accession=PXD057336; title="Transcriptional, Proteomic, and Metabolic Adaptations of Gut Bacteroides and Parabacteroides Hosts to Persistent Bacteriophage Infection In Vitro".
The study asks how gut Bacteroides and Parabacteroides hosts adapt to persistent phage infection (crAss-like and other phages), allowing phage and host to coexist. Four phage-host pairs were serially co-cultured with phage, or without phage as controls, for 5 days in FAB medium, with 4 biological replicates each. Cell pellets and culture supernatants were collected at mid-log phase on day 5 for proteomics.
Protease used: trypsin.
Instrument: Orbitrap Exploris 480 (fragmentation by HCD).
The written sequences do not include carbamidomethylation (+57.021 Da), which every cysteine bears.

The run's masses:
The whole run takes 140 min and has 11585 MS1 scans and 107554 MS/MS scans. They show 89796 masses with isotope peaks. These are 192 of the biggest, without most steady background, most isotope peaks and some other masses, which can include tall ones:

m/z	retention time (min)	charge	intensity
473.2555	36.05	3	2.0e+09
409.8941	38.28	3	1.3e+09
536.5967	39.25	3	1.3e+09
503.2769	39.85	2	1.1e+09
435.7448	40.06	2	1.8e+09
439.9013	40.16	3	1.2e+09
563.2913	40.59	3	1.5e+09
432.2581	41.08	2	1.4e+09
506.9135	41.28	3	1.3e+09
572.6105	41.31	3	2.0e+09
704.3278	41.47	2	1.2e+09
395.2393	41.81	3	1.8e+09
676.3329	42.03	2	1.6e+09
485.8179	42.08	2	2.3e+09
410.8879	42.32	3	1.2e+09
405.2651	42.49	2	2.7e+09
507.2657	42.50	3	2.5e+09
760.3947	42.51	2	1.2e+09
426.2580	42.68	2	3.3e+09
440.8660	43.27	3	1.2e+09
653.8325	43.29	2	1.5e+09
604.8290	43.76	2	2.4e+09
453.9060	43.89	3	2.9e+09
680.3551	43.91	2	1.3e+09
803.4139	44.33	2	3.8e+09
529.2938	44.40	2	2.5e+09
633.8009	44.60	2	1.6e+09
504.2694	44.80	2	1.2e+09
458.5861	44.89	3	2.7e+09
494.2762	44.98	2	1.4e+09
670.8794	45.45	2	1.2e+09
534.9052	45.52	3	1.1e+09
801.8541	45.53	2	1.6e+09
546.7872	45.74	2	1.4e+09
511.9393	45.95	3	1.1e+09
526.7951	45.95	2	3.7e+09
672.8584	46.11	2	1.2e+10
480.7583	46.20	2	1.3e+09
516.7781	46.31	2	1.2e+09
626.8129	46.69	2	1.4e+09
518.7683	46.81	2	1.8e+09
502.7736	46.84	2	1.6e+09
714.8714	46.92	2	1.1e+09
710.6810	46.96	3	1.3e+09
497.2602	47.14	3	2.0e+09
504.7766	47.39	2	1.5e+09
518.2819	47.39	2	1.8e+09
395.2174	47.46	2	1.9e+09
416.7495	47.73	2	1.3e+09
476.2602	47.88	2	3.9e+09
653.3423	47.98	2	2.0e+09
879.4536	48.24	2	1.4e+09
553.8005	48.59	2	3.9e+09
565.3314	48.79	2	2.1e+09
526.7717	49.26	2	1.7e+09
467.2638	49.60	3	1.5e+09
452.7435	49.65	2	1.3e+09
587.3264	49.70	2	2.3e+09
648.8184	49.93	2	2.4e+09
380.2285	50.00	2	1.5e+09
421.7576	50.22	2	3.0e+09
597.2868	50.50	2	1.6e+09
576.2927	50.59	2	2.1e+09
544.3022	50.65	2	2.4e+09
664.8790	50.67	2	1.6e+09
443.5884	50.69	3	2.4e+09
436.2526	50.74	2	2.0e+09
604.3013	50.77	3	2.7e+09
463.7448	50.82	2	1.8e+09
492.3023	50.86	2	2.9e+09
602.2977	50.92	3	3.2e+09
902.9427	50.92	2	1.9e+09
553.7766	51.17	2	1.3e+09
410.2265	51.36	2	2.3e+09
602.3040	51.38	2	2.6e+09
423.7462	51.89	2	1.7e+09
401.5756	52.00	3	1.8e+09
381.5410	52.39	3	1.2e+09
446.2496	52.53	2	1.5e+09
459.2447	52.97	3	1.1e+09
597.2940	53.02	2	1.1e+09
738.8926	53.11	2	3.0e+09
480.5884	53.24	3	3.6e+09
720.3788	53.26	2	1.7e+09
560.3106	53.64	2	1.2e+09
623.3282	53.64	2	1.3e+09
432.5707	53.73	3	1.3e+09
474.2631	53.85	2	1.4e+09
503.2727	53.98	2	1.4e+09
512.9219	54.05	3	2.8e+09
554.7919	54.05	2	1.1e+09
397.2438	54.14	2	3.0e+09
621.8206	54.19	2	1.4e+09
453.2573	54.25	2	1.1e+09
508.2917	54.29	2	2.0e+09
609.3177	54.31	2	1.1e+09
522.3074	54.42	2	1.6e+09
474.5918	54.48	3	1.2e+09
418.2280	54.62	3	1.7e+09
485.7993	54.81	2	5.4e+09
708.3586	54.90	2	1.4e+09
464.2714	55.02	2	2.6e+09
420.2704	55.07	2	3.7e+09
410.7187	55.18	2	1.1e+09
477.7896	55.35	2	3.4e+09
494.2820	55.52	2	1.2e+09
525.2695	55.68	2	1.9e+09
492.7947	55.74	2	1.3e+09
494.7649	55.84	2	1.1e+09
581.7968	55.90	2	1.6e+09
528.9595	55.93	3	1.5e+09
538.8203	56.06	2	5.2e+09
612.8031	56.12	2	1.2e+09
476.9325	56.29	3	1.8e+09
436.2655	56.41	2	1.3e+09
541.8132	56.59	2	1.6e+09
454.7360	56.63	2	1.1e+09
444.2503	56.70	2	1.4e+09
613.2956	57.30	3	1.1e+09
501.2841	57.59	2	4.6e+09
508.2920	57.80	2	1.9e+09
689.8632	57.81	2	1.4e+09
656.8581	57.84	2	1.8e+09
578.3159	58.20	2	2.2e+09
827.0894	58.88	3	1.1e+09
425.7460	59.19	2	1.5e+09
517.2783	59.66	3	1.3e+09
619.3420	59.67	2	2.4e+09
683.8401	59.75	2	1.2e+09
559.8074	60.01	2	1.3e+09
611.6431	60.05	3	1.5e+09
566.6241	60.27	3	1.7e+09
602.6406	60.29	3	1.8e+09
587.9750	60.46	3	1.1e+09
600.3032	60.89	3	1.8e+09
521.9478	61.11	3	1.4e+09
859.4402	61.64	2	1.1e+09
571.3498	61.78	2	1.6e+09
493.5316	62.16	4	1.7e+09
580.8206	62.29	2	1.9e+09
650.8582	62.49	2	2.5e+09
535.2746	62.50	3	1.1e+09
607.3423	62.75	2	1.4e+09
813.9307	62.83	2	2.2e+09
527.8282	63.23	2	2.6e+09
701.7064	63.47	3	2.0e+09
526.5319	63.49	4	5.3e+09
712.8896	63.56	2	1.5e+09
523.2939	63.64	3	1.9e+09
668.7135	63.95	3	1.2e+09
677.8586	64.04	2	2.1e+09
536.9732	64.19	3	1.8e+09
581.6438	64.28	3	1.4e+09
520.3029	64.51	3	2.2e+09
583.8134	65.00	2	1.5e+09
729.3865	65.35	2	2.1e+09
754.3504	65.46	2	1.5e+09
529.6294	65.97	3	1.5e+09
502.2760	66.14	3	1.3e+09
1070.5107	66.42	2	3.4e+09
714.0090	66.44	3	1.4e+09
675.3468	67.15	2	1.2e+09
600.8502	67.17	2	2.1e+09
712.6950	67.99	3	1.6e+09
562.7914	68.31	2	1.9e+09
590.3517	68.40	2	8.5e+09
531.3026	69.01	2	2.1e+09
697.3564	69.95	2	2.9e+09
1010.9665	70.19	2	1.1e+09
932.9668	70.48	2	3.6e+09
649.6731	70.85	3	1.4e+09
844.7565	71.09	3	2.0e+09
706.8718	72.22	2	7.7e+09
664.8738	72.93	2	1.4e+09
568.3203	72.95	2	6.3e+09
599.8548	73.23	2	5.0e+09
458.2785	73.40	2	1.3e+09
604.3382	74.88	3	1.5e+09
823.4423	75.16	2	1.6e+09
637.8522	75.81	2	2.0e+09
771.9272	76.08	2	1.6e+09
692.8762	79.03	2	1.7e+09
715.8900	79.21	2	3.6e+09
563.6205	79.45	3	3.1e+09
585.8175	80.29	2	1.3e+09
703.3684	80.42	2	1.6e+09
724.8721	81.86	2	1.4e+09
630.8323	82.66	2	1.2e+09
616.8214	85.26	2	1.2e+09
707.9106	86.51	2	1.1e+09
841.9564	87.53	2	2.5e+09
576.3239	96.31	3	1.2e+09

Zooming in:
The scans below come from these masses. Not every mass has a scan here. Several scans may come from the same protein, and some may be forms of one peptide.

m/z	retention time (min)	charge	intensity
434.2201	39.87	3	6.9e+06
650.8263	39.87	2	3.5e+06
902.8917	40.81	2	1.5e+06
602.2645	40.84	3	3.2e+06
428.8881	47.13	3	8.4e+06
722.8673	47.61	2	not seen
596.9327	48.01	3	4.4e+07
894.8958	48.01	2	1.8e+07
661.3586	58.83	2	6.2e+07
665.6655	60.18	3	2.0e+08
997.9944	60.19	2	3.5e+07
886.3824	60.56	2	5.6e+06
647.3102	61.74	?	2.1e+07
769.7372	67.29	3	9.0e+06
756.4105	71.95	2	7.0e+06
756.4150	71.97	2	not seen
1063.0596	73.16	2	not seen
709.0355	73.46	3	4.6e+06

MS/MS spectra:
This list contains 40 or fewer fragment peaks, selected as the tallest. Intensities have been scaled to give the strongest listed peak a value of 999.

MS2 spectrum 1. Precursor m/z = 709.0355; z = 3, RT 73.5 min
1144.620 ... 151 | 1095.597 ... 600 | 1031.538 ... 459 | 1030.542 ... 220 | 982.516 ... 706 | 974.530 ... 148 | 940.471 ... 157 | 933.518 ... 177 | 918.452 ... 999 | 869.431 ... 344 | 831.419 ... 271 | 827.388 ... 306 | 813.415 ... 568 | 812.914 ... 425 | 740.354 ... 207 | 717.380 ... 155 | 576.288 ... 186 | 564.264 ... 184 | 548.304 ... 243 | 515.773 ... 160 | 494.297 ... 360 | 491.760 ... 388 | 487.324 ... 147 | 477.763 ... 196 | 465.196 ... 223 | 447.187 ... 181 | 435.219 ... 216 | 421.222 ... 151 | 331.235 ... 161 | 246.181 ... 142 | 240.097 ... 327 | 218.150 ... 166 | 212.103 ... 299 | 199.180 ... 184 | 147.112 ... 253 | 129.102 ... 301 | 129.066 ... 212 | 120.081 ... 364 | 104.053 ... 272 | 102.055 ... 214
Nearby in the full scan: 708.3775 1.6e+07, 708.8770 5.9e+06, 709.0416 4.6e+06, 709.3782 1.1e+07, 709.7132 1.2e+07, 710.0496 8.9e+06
Candidate: GKDVNTLVFPNLSSANSAYK
Assignment confidence: 90%
Interpreted peaks: 120.081 (immonium F), 129.102 (y(1)-H2O), 147.112 (y(1)), 576.288 (y(11)^2), 740.354 (y(7)), 827.388 (y(8)), 940.471 (y(9)), 974.530 (b(9))

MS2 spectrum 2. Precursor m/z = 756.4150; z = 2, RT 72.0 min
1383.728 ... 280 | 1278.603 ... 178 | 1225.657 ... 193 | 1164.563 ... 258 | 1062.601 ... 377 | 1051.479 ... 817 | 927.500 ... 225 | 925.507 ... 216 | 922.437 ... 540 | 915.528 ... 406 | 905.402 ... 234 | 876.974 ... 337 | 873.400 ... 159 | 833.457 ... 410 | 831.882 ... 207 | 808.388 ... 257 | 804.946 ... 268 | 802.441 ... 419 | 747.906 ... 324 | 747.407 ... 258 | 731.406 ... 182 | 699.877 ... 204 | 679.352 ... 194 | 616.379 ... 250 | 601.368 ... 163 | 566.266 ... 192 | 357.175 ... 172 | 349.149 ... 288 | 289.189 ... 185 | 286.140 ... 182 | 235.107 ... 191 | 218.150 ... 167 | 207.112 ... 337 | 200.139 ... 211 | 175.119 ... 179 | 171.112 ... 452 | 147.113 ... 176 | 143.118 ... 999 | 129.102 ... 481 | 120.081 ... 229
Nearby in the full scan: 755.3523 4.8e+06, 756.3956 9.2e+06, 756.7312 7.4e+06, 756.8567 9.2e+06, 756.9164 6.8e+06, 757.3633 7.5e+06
Candidate: KGTYFLADTLINR
Assignment confidence: 99%
Interpreted peaks: 120.081 (immonium F), 175.119 (y(1)), 616.379 (y(5)), 731.406 (y(6)), 747.407 (parent-H2O^2), 747.906 (parent-NH3^2), 802.441 (y(7)), 915.528 (y(8)), 1062.601 (y(9)), 1225.657 (y(10)), 1383.728 (y(12))
Likely also present: SFNIENEINNYR [z=2] - 235.107 (b(2)), 349.149 (b(3)), 566.266 (y(4)), 679.352 (y(5)), 922.437 (y(7)), 1051.479 (y(8)), 1164.563 (y(9)), 1278.603 (y(10))

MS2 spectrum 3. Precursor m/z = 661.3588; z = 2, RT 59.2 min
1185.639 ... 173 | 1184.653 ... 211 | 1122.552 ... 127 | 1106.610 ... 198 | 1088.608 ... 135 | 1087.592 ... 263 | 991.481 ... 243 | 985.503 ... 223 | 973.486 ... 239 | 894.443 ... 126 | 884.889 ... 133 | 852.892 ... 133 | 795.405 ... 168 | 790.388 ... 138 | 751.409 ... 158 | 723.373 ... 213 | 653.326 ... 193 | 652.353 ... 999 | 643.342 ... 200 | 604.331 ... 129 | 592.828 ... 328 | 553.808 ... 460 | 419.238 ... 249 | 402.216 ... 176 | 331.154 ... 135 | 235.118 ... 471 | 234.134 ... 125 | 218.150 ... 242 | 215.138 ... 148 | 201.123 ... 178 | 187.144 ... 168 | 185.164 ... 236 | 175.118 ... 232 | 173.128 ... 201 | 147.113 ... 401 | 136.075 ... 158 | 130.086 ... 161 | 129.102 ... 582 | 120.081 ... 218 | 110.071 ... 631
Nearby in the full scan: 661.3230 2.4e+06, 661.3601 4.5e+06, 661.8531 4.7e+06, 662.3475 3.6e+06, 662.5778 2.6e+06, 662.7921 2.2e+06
Candidate: HPNAETLIDIAK
Assignment confidence: 90%
Interpreted peaks: 110.071 (immonium H), 129.102 (y(1)-H2O), 130.086 (y(1)-NH3), 147.113 (y(1)), 187.144 (internal TL-CO), 201.123 (y(2)-NH3), 215.138 (internal TL), 218.150 (y(2)), 235.118 (b(2)), 331.154 (b(3)-H2O), 592.828 (y(11)^2), 652.353 (parent-H2O^2), 991.481 (b(9)), 1087.592 (y(10)), 1184.653 (y(11))

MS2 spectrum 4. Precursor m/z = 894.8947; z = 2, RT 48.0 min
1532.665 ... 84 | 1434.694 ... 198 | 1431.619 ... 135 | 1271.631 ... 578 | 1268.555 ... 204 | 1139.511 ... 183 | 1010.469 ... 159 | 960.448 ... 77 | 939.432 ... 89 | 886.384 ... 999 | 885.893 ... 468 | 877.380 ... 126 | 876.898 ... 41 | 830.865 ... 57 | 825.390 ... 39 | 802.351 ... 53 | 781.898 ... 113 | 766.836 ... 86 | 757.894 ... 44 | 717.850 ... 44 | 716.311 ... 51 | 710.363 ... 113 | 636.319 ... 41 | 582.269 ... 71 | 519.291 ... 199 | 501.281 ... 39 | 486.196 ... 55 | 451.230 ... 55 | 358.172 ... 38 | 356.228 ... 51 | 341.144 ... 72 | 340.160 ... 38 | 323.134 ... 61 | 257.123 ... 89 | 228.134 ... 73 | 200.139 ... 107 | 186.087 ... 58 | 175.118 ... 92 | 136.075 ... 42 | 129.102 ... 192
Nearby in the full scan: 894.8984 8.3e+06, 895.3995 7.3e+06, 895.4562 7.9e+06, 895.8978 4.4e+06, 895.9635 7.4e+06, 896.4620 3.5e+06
Candidate: QGATYEEANDKMFER
Assignment confidence: 99%
Interpreted peaks: 136.075 (immonium Y), 175.118 (y(1)), 186.087 (b(2)), 257.123 (b(3)), 340.160 (b(4)-H2O), 341.144 (b(4)-NH3), 358.172 (b(4)), 451.230 (y(3)), 582.269 (y(4)), 710.363 (y(5)), 716.311 (y(11)^2), 766.836 (y(12)^2), 802.351 (y(13)^2), 825.390 (y(6)), 830.865 (y(14)^2), 885.893 (parent-H2O^2), 886.384 (parent-NH3^2), 939.432 (y(7)), 1010.469 (y(8)), 1139.511 (y(9)), 1268.555 (y(10)), 1431.619 (y(11)), 1532.665 (y(12))
Likely also present: NIKYPTIAQENGTQGR [z=2] - 228.134 (b(2)), 356.228 (b(3)), 519.291 (b(4)), 960.448 (y(9)), 1271.631 (y(12)), 1434.694 (y(13))

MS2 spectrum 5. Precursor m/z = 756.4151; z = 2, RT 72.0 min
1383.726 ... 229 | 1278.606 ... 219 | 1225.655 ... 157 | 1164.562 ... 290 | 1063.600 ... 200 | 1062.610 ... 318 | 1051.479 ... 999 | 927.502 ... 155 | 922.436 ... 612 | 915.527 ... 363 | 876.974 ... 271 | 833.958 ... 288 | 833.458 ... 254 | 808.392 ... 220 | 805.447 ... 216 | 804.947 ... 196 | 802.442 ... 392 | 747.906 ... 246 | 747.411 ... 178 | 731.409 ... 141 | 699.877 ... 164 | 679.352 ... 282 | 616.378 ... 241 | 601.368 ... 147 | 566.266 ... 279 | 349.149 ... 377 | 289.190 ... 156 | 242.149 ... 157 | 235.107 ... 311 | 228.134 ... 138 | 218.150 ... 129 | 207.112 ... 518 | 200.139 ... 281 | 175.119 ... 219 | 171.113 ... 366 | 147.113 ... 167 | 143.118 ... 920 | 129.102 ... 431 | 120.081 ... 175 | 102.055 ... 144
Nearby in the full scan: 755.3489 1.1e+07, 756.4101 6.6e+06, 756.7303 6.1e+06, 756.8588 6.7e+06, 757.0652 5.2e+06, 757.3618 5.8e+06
The same precursor as scan 2 and at about the same time. Recurring here: scan 2's y(1), y(5), y(6), y(7), y(8), y(10) and y(12).
Candidate: KGTYFLADTLINR
Assignment confidence: 99%
Interpreted peaks: 120.081 (immonium F), 175.119 (y(1)), 616.378 (y(5)), 731.409 (y(6)), 747.411 (parent-H2O^2), 747.906 (parent-NH3^2), 802.442 (y(7)), 915.527 (y(8)), 1225.655 (y(10)), 1383.726 (y(12))
Likely also present: SFNIENEINNYR [z=2] - 235.107 (b(2)), 349.149 (b(3)), 566.266 (y(4)), 679.352 (y(5)), 808.392 (y(6)), 922.436 (y(7)), 1051.479 (y(8)), 1164.562 (y(9)), 1278.606 (y(10))

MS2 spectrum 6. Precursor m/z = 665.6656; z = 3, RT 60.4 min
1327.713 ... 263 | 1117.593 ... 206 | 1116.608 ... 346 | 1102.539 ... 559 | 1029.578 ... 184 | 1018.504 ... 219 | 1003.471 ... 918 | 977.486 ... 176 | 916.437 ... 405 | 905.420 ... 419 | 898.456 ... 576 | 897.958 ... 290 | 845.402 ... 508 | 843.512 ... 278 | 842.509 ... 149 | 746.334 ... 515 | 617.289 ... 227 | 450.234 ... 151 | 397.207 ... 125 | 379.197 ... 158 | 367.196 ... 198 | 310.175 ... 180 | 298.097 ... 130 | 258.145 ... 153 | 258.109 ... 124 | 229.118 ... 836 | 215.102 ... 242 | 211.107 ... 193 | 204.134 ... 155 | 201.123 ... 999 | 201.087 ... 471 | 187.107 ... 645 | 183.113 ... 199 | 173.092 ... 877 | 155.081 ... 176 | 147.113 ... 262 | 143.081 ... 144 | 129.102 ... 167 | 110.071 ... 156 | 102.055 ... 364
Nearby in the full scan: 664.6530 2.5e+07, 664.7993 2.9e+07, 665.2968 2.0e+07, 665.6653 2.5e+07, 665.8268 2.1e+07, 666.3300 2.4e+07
Candidate: AEGICHPIVLGNDETIEK
Assignment confidence: 90%
Interpreted peaks: 102.055 (immonium E), 110.071 (immonium H), 129.102 (y(1)-H2O), 147.113 (y(1)), 173.092 (a(2)), 201.087 (b(2)), 258.109 (b(3)), 258.145 (y(2)-H2O), 897.958 (y(16)^2), 898.456 (y(16)^2 M+1), 905.420 (y(8)), 916.437 (b(17)-NH3^2), 977.486 (b(9)), 1018.504 (y(9)), 1327.713 (y(12))
Likely also present: EVVSAVESYYGK [z=2] - 204.134 (y(2)), 229.118 (b(2)), 367.196 (y(3)), 617.289 (y(5)), 746.334 (y(6)), 845.402 (y(7)), 1003.471 (y(9)), 1102.539 (y(10))

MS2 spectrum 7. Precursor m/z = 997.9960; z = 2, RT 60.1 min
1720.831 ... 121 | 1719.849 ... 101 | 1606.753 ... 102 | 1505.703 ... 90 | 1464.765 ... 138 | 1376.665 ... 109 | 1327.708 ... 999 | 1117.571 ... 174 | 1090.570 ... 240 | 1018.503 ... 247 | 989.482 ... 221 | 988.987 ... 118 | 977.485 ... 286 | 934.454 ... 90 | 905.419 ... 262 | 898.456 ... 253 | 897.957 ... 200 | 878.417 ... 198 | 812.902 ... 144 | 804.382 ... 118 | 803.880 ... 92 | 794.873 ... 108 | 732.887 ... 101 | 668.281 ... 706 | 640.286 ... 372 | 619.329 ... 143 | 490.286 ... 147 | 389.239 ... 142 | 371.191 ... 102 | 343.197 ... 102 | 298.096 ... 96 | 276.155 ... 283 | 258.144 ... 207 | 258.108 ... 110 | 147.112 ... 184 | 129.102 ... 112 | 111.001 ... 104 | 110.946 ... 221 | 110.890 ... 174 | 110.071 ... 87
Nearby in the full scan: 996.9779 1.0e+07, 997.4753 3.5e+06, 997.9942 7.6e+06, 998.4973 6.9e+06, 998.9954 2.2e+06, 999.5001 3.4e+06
Same neutral mass as scan 6, in a different charge state and at about the same time. Shared peaks include that scan's b(3), b(9), y(1), y(8), y(9), y(12) and y(16)^2.
Candidate: AEGICHPIVLGNDETIEK
Assignment confidence: 99%
Interpreted peaks: 110.071 (immonium H), 129.102 (y(1)-H2O), 147.112 (y(1)), 258.108 (b(3)), 258.144 (y(2)-H2O), 276.155 (y(2)), 298.096 (internal CH), 343.197 (a(4)), 371.191 (b(4)), 389.239 (y(3)), 490.286 (y(4)), 619.329 (y(5)), 640.286 (a(6)), 668.281 (b(6)), 732.887 (y(13)^2), 794.873 (b(15)-H2O^2), 803.880 (b(15)^2), 804.382 (y(14)-NH3^2), 812.902 (y(14)^2), 878.417 (b(8)), 897.957 (y(16)^2), 898.456 (y(16)^2 M+1), 905.419 (y(8)), 977.485 (b(9)), 988.987 (parent-H2O^2), 989.482 (parent-NH3^2), 1018.503 (y(9)), 1090.570 (b(10)), 1117.571 (y(10)), 1327.708 (y(12)), 1376.665 (b(13)), 1464.765 (y(13)), 1505.703 (b(14)), 1606.753 (b(15))

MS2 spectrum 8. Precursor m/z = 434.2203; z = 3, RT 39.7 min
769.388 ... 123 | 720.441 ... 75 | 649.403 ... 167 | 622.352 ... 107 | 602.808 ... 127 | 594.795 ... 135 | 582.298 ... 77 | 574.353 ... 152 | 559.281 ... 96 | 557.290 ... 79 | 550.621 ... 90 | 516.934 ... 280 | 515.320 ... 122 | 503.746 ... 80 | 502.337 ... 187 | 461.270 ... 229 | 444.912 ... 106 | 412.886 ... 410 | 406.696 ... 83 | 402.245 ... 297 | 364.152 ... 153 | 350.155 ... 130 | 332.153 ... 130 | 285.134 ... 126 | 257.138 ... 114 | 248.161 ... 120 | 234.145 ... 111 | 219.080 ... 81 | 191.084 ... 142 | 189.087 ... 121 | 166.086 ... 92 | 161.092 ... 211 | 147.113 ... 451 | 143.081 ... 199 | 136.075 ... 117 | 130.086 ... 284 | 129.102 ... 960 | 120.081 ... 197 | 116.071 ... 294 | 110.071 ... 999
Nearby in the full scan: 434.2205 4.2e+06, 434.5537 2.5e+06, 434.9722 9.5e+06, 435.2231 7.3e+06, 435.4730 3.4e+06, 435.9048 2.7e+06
Candidate: HFGTM[Oxidation]HILNSK
Assignment confidence: 99%
Interpreted peaks: 110.071 (immonium H), 120.081 (immonium F), 129.102 (y(1)-H2O), 130.086 (y(1)-NH3), 147.113 (y(1)), 166.086 (y(3)-NH3^2), 234.145 (y(2)), 257.138 (a(2)), 285.134 (b(2)), 364.152 (b(6)^2), 412.886 (parent-CH4SO^3), 461.270 (y(4)), 574.353 (y(5)), 582.298 (y(10)^2)

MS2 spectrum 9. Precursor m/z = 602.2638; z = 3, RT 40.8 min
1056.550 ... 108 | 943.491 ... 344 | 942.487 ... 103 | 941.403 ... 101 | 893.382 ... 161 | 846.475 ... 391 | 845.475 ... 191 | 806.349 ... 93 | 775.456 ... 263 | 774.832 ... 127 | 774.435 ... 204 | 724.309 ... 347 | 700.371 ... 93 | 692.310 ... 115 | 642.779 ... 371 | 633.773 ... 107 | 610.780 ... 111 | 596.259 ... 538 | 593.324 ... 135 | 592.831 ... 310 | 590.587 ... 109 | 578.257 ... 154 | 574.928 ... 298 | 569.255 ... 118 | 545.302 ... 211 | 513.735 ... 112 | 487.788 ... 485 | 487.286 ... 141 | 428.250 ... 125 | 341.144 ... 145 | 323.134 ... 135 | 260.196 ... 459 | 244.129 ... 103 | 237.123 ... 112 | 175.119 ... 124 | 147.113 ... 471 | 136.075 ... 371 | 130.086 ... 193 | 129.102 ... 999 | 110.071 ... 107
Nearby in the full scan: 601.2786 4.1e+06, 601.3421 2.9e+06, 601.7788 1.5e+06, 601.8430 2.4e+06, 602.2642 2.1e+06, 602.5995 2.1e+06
Against scan 4, this peptide measures about 15.99 Da heavier. The peaks in common include scan 4's y(1). Moved by the same mass, divided by the ion's charge: scan 4's y(11)^2 to 724.309, y(12)^2 to 774.832.
Candidate: QGATYEEANDKM[Oxidation]FER
Assignment confidence: 90%
Interpreted peaks: 136.075 (immonium Y), 175.119 (y(1)), 341.144 (b(4)-NH3), 513.735 (y(8)^2), 569.255 (y(9)-H2O^2), 578.257 (y(9)^2), 596.259 (parent-H2O^3), 610.780 (y(10)-CH4SO^2), 633.773 (y(10)-H2O^2), 642.779 (y(10)^2), 692.310 (y(11)-CH4SO^2), 724.309 (y(11)^2), 774.832 (y(12)^2)

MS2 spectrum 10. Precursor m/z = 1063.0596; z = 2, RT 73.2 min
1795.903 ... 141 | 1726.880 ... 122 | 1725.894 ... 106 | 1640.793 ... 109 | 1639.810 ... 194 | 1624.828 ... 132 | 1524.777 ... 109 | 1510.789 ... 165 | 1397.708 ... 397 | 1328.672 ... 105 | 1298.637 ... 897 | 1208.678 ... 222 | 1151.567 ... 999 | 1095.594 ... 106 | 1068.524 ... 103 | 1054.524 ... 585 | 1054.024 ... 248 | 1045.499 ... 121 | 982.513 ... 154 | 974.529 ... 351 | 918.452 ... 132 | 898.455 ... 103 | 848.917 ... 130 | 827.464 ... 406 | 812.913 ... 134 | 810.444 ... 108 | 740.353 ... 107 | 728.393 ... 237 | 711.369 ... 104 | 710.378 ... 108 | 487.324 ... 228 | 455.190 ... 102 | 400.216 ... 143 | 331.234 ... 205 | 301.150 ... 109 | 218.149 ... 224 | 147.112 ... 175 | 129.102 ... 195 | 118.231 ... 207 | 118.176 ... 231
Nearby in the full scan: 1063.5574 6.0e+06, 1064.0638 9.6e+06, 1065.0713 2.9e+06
Same neutral mass as scan 1, in a different charge state and at about the same time. The peaks in common include that scan's b(9), y(1) and y(7).
Candidate: GKDVNTLVFPNLSSANSAYK
Assignment confidence: 90%
Interpreted peaks: 129.102 (y(1)-H2O), 147.112 (y(1)), 301.150 (b(3)), 400.216 (b(4)), 710.378 (b(7)-H2O), 711.369 (b(7)-NH3), 728.393 (b(7)), 740.353 (y(7)), 827.464 (b(8)), 974.529 (b(9)), 1054.524 (y(10)), 1151.567 (y(11)), 1298.637 (y(12)), 1397.708 (y(13)), 1510.789 (y(14)), 1725.894 (y(16)), 1726.880 (b(17)-H2O)

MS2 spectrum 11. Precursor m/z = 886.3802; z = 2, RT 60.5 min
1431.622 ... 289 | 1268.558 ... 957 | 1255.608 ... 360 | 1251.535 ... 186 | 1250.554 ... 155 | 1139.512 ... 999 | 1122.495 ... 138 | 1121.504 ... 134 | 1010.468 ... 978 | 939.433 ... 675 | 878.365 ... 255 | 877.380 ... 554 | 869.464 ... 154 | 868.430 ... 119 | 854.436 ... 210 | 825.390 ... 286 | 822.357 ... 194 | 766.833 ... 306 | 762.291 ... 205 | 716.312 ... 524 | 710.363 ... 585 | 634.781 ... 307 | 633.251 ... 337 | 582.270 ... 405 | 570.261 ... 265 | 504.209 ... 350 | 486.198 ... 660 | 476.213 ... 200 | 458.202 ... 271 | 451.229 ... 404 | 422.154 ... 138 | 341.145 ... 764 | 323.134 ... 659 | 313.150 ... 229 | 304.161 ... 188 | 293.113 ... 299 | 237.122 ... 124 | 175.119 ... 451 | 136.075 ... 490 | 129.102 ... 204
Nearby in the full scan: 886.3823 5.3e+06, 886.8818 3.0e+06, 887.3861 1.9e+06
Against scan 4, the neutral mass is about 17.03 Da lighter. Shared peaks include that scan's y(6), y(7), y(8), y(9), y(10), y(11), y(11)^2 and y(12)^2. Moved by the same mass: scan 4's b(4) to 341.145.
Candidate: [Gln->pyro-Glu]-QGATYEEANDKMFER
Assignment confidence: 99%
Interpreted peaks: 136.075 (immonium Y), 175.119 (y(1)), 293.113 (internal YE), 304.161 (y(2)), 313.150 (a(4)), 323.134 (b(4)-H2O), 341.145 (b(4)), 422.154 (internal YEE), 451.229 (y(3)), 476.213 (a(5)), 486.198 (b(5)-H2O), 504.209 (b(5)), 570.261 (y(9)^2), 582.270 (y(4)), 633.251 (b(6)), 634.781 (y(10)^2), 710.363 (y(5)), 716.312 (y(11)^2), 762.291 (b(7)), 766.833 (y(12)^2), 822.357 (y(14)-NH3^2), 825.390 (y(6)), 877.380 (parent-H2O^2), 939.433 (y(7)), 1010.468 (y(8)), 1121.504 (y(9)-H2O), 1122.495 (y(9)-NH3), 1139.512 (y(9)), 1250.554 (y(10)-H2O), 1251.535 (y(10)-NH3), 1268.558 (y(10)), 1431.622 (y(11))

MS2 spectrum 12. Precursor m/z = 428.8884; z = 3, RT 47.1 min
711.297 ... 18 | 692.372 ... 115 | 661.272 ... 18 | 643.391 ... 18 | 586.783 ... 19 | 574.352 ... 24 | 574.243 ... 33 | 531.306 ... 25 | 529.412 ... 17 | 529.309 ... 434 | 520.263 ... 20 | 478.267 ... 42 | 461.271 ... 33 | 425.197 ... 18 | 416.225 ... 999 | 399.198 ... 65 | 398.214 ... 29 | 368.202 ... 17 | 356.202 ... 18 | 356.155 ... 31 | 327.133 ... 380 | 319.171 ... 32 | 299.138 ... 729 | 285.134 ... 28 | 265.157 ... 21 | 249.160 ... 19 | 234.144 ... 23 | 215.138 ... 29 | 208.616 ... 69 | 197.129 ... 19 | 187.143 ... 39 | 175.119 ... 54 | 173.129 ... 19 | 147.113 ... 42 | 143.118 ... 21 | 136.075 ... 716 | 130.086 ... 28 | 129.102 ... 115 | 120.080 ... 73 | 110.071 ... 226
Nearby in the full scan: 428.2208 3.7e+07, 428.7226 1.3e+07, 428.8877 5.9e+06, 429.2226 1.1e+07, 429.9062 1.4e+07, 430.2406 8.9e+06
Relative to scan 8, this peptide measures about 16.00 Da lighter. Recurring here: that scan's b(2), y(1), y(2), y(4) and y(5). Moved by the same mass, divided by the ion's charge: that scan's b(6)^2 to 356.155.
Candidate: HFGTMHILNSK
Assignment confidence: 90%
Interpreted peaks: 110.071 (immonium H), 120.080 (immonium F), 129.102 (y(1)-H2O), 130.086 (y(1)-NH3), 147.113 (y(1)), 234.144 (y(2)), 285.134 (b(2)), 356.155 (b(6)^2), 425.197 (b(4)-H2O), 461.271 (y(4)), 574.243 (b(5)), 574.352 (y(5)), 711.297 (b(6))
Likely also present: YYIPSGR [z=2] - 175.119 (y(1)), 319.171 (y(3)), 327.133 (b(2)), 416.225 (y(4)), 529.309 (y(5)), 692.372 (y(6))

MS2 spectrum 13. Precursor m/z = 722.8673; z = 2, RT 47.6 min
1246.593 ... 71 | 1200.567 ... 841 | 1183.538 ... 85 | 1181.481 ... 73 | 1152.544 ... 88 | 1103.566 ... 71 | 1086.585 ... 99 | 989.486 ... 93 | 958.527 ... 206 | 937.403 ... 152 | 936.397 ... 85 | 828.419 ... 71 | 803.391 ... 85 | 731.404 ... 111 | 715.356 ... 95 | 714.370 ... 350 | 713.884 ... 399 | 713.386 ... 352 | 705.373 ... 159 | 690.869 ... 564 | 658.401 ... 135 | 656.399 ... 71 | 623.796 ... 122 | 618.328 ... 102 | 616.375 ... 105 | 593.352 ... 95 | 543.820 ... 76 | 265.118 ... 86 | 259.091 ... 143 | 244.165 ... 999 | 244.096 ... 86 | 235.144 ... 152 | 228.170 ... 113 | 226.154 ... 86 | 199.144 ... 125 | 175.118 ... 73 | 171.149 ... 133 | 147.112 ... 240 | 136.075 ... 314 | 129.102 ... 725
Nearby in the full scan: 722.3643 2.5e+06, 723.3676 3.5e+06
Candidate: RVAICDQLEDPK via the M+1 peak
Assignment confidence: 80%
Interpreted peaks: 129.102 (y(1)-H2O), 147.112 (y(1)), 226.154 (y(2)-H2O), 244.165 (y(2)), 715.356 (b(6)), 1183.538 (b(10)-NH3), 1200.567 (b(10))

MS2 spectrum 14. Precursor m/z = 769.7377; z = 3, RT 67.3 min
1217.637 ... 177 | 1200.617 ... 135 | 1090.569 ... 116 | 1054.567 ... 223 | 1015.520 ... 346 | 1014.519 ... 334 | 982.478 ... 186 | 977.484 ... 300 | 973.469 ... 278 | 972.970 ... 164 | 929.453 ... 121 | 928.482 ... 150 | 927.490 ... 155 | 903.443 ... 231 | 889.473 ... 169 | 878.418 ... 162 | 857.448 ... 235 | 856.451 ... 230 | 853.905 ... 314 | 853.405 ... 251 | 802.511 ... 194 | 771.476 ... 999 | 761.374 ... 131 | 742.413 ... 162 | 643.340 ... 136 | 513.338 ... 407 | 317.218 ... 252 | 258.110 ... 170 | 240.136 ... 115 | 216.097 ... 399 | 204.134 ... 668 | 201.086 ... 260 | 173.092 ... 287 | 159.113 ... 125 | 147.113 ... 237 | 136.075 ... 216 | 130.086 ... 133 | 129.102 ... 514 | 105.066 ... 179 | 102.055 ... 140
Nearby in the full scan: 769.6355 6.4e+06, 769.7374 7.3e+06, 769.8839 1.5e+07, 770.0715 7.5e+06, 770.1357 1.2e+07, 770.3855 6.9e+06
Against scan 7, this peptide measures about 312.21 Da heavier. Shared peaks include scan 7's b(3), b(8), b(9), b(10) and y(1). Moved by the same mass: that scan's y(4) to 802.511 (y(7) here), y(8) to 1217.637 (y(11) here).
Candidate: AEGICHPIVLGNDETIEKLAK
Assignment confidence: 90%
Interpreted peaks: 102.055 (immonium E), 129.102 (y(1)-H2O), 130.086 (y(1)-NH3), 147.113 (y(1)), 173.092 (a(2)), 201.086 (b(2)), 258.110 (b(3)), 802.511 (y(7)), 878.418 (b(8)), 977.484 (b(9)), 1090.569 (b(10)), 1200.617 (y(11)-NH3), 1217.637 (y(11))
Likely also present: SQAEKVGDNYDKIEQVASVSANNDPVIGK [z=4] - 204.134 (y(2)), 216.097 (b(2)), 317.218 (y(3)), 513.338 (y(5)), 643.340 (b(6)), 742.413 (y(7)), 856.451 (y(8)), 927.490 (y(9)), 1014.519 (y(10))

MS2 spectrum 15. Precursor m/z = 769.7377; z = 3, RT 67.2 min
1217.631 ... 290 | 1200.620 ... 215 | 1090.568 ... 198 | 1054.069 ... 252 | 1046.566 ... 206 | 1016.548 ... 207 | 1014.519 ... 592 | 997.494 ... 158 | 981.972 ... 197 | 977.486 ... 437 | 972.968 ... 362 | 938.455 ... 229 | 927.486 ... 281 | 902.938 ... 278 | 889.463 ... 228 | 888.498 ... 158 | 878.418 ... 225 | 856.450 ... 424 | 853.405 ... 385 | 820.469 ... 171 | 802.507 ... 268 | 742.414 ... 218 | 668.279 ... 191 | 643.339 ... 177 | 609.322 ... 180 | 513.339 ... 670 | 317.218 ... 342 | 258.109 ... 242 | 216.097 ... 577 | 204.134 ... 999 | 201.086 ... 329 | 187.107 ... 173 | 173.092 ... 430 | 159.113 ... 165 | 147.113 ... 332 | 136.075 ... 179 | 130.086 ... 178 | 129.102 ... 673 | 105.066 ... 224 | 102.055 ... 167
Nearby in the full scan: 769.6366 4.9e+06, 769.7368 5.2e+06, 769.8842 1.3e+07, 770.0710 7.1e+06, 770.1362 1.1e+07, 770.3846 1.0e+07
The same precursor as scan 14 and at about the same time. The peaks in common include that scan's b(2), b(3), b(8), b(9), b(10), y(1), y(7) and y(11).
Candidate: AEGICHPIVLGNDETIEKLAK
Assignment confidence: 90%
Interpreted peaks: 102.055 (immonium E), 129.102 (y(1)-H2O), 130.086 (y(1)-NH3), 147.113 (y(1)), 173.092 (a(2)), 201.086 (b(2)), 258.109 (b(3)), 609.322 (y(11)^2), 668.279 (b(6)), 802.507 (y(7)), 820.469 (y(15)^2), 878.418 (b(8)), 977.486 (b(9)), 1016.548 (y(18)-H2O^2), 1046.566 (y(9)), 1054.069 (y(19)^2), 1090.568 (b(10)), 1200.620 (y(11)-NH3), 1217.631 (y(11))
Likely also present: SQAEKVGDNYDKIEQVASVSANNDPVIGK [z=4] - 204.134 (y(2)), 216.097 (b(2)), 317.218 (y(3)), 513.339 (y(5)), 643.339 (b(6)), 856.450 (y(8)), 927.486 (y(9)), 1014.519 (y(10))

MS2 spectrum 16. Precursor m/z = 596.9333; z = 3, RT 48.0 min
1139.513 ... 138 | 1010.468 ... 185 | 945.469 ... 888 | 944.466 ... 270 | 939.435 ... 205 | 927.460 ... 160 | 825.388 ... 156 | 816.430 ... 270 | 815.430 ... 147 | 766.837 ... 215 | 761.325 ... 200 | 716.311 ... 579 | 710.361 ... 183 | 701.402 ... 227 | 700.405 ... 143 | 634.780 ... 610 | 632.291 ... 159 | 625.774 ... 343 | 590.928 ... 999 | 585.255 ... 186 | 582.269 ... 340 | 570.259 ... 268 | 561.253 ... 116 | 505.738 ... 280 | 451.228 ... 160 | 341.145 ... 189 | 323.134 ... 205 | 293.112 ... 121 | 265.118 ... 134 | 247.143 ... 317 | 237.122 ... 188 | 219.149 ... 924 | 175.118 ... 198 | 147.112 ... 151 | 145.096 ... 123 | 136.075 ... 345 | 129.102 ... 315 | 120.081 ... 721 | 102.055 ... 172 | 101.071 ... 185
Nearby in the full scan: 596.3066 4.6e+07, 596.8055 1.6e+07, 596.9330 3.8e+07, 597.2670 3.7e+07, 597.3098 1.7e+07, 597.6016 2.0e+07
The same neutral mass as scan 4, at another charge and at about the same time. The peaks in common include that scan's y(4), y(5), y(6), y(7), y(8), y(9), y(11)^2 and y(12)^2.
Candidate: QGATYEEANDKMFER
Assignment confidence: 99%
Interpreted peaks: 101.071 (a(1)), 102.055 (immonium E), 120.081 (immonium F), 136.075 (immonium Y), 175.118 (y(1)), 237.122 (internal TY-CO), 265.118 (internal TY), 293.112 (internal YE), 341.145 (b(4)-NH3), 451.228 (y(3)), 505.738 (y(8)^2), 561.253 (y(9)-H2O^2), 570.259 (y(9)^2), 582.269 (y(4)), 590.928 (parent-H2O^3), 625.774 (y(10)-H2O^2), 634.780 (y(10)^2), 710.361 (y(5)), 716.311 (y(11)^2), 766.837 (y(12)^2), 825.388 (y(6)), 939.435 (y(7)), 1010.468 (y(8)), 1139.513 (y(9))

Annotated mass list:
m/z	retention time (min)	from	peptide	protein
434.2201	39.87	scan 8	HFGTM[Oxidation]HILNSK	NADP-dependent malic enzyme (A0A415ACE7)
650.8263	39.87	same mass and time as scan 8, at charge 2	HFGTM[Oxidation]HILNSK	NADP-dependent malic enzyme (A0A415ACE7)
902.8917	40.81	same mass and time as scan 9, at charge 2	QGATYEEANDKM[Oxidation]FER	NADP-dependent malic enzyme (A0A415ACE7)
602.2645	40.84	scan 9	QGATYEEANDKM[Oxidation]FER	NADP-dependent malic enzyme (A0A415ACE7)
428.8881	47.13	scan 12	HFGTMHILNSK	NADP-dependent malic enzyme (A0A415ACE7)
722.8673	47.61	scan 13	RVAICDQLEDPK via the M+1 peak (uncertain)	-
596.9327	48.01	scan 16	QGATYEEANDKMFER	NADP-dependent malic enzyme (A0A415ACE7)
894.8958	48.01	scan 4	QGATYEEANDKMFER	NADP-dependent malic enzyme (A0A415ACE7)
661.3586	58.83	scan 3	HPNAETLIDIAK	NADP-dependent malic enzyme (A0A415ACE7)
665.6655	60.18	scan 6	AEGICHPIVLGNDETIEK	NADP-dependent malic enzyme (A0A415ACE7)
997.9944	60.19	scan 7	AEGICHPIVLGNDETIEK	NADP-dependent malic enzyme (A0A415ACE7)
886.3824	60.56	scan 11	[Gln->pyro-Glu]-QGATYEEANDKMFER	NADP-dependent malic enzyme (A0A415ACE7)
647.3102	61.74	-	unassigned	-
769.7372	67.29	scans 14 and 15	AEGICHPIVLGNDETIEKLAK	NADP-dependent malic enzyme (A0A415ACE7)
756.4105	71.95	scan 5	KGTYFLADTLINR	NADP-dependent malic enzyme (A0A415ACE7)
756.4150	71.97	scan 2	KGTYFLADTLINR	NADP-dependent malic enzyme (A0A415ACE7)
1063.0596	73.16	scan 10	GKDVNTLVFPNLSSANSAYK	NADP-dependent malic enzyme (A0A415ACE7)
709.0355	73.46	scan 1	GKDVNTLVFPNLSSANSAYK	NADP-dependent malic enzyme (A0A415ACE7)

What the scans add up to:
- Scans 1, 2, 3, 4, 5, 6, 7, 8, 9, 10, 11, 12, 14, 15 and 16: 7 peptides of NADP-dependent malic enzyme (EAJ06_14205, A0A415ACE7, Bacteroides intestinalis). These scans cover residues 463-483, 520-534, 577-612 and 688-707 of its 762 residues.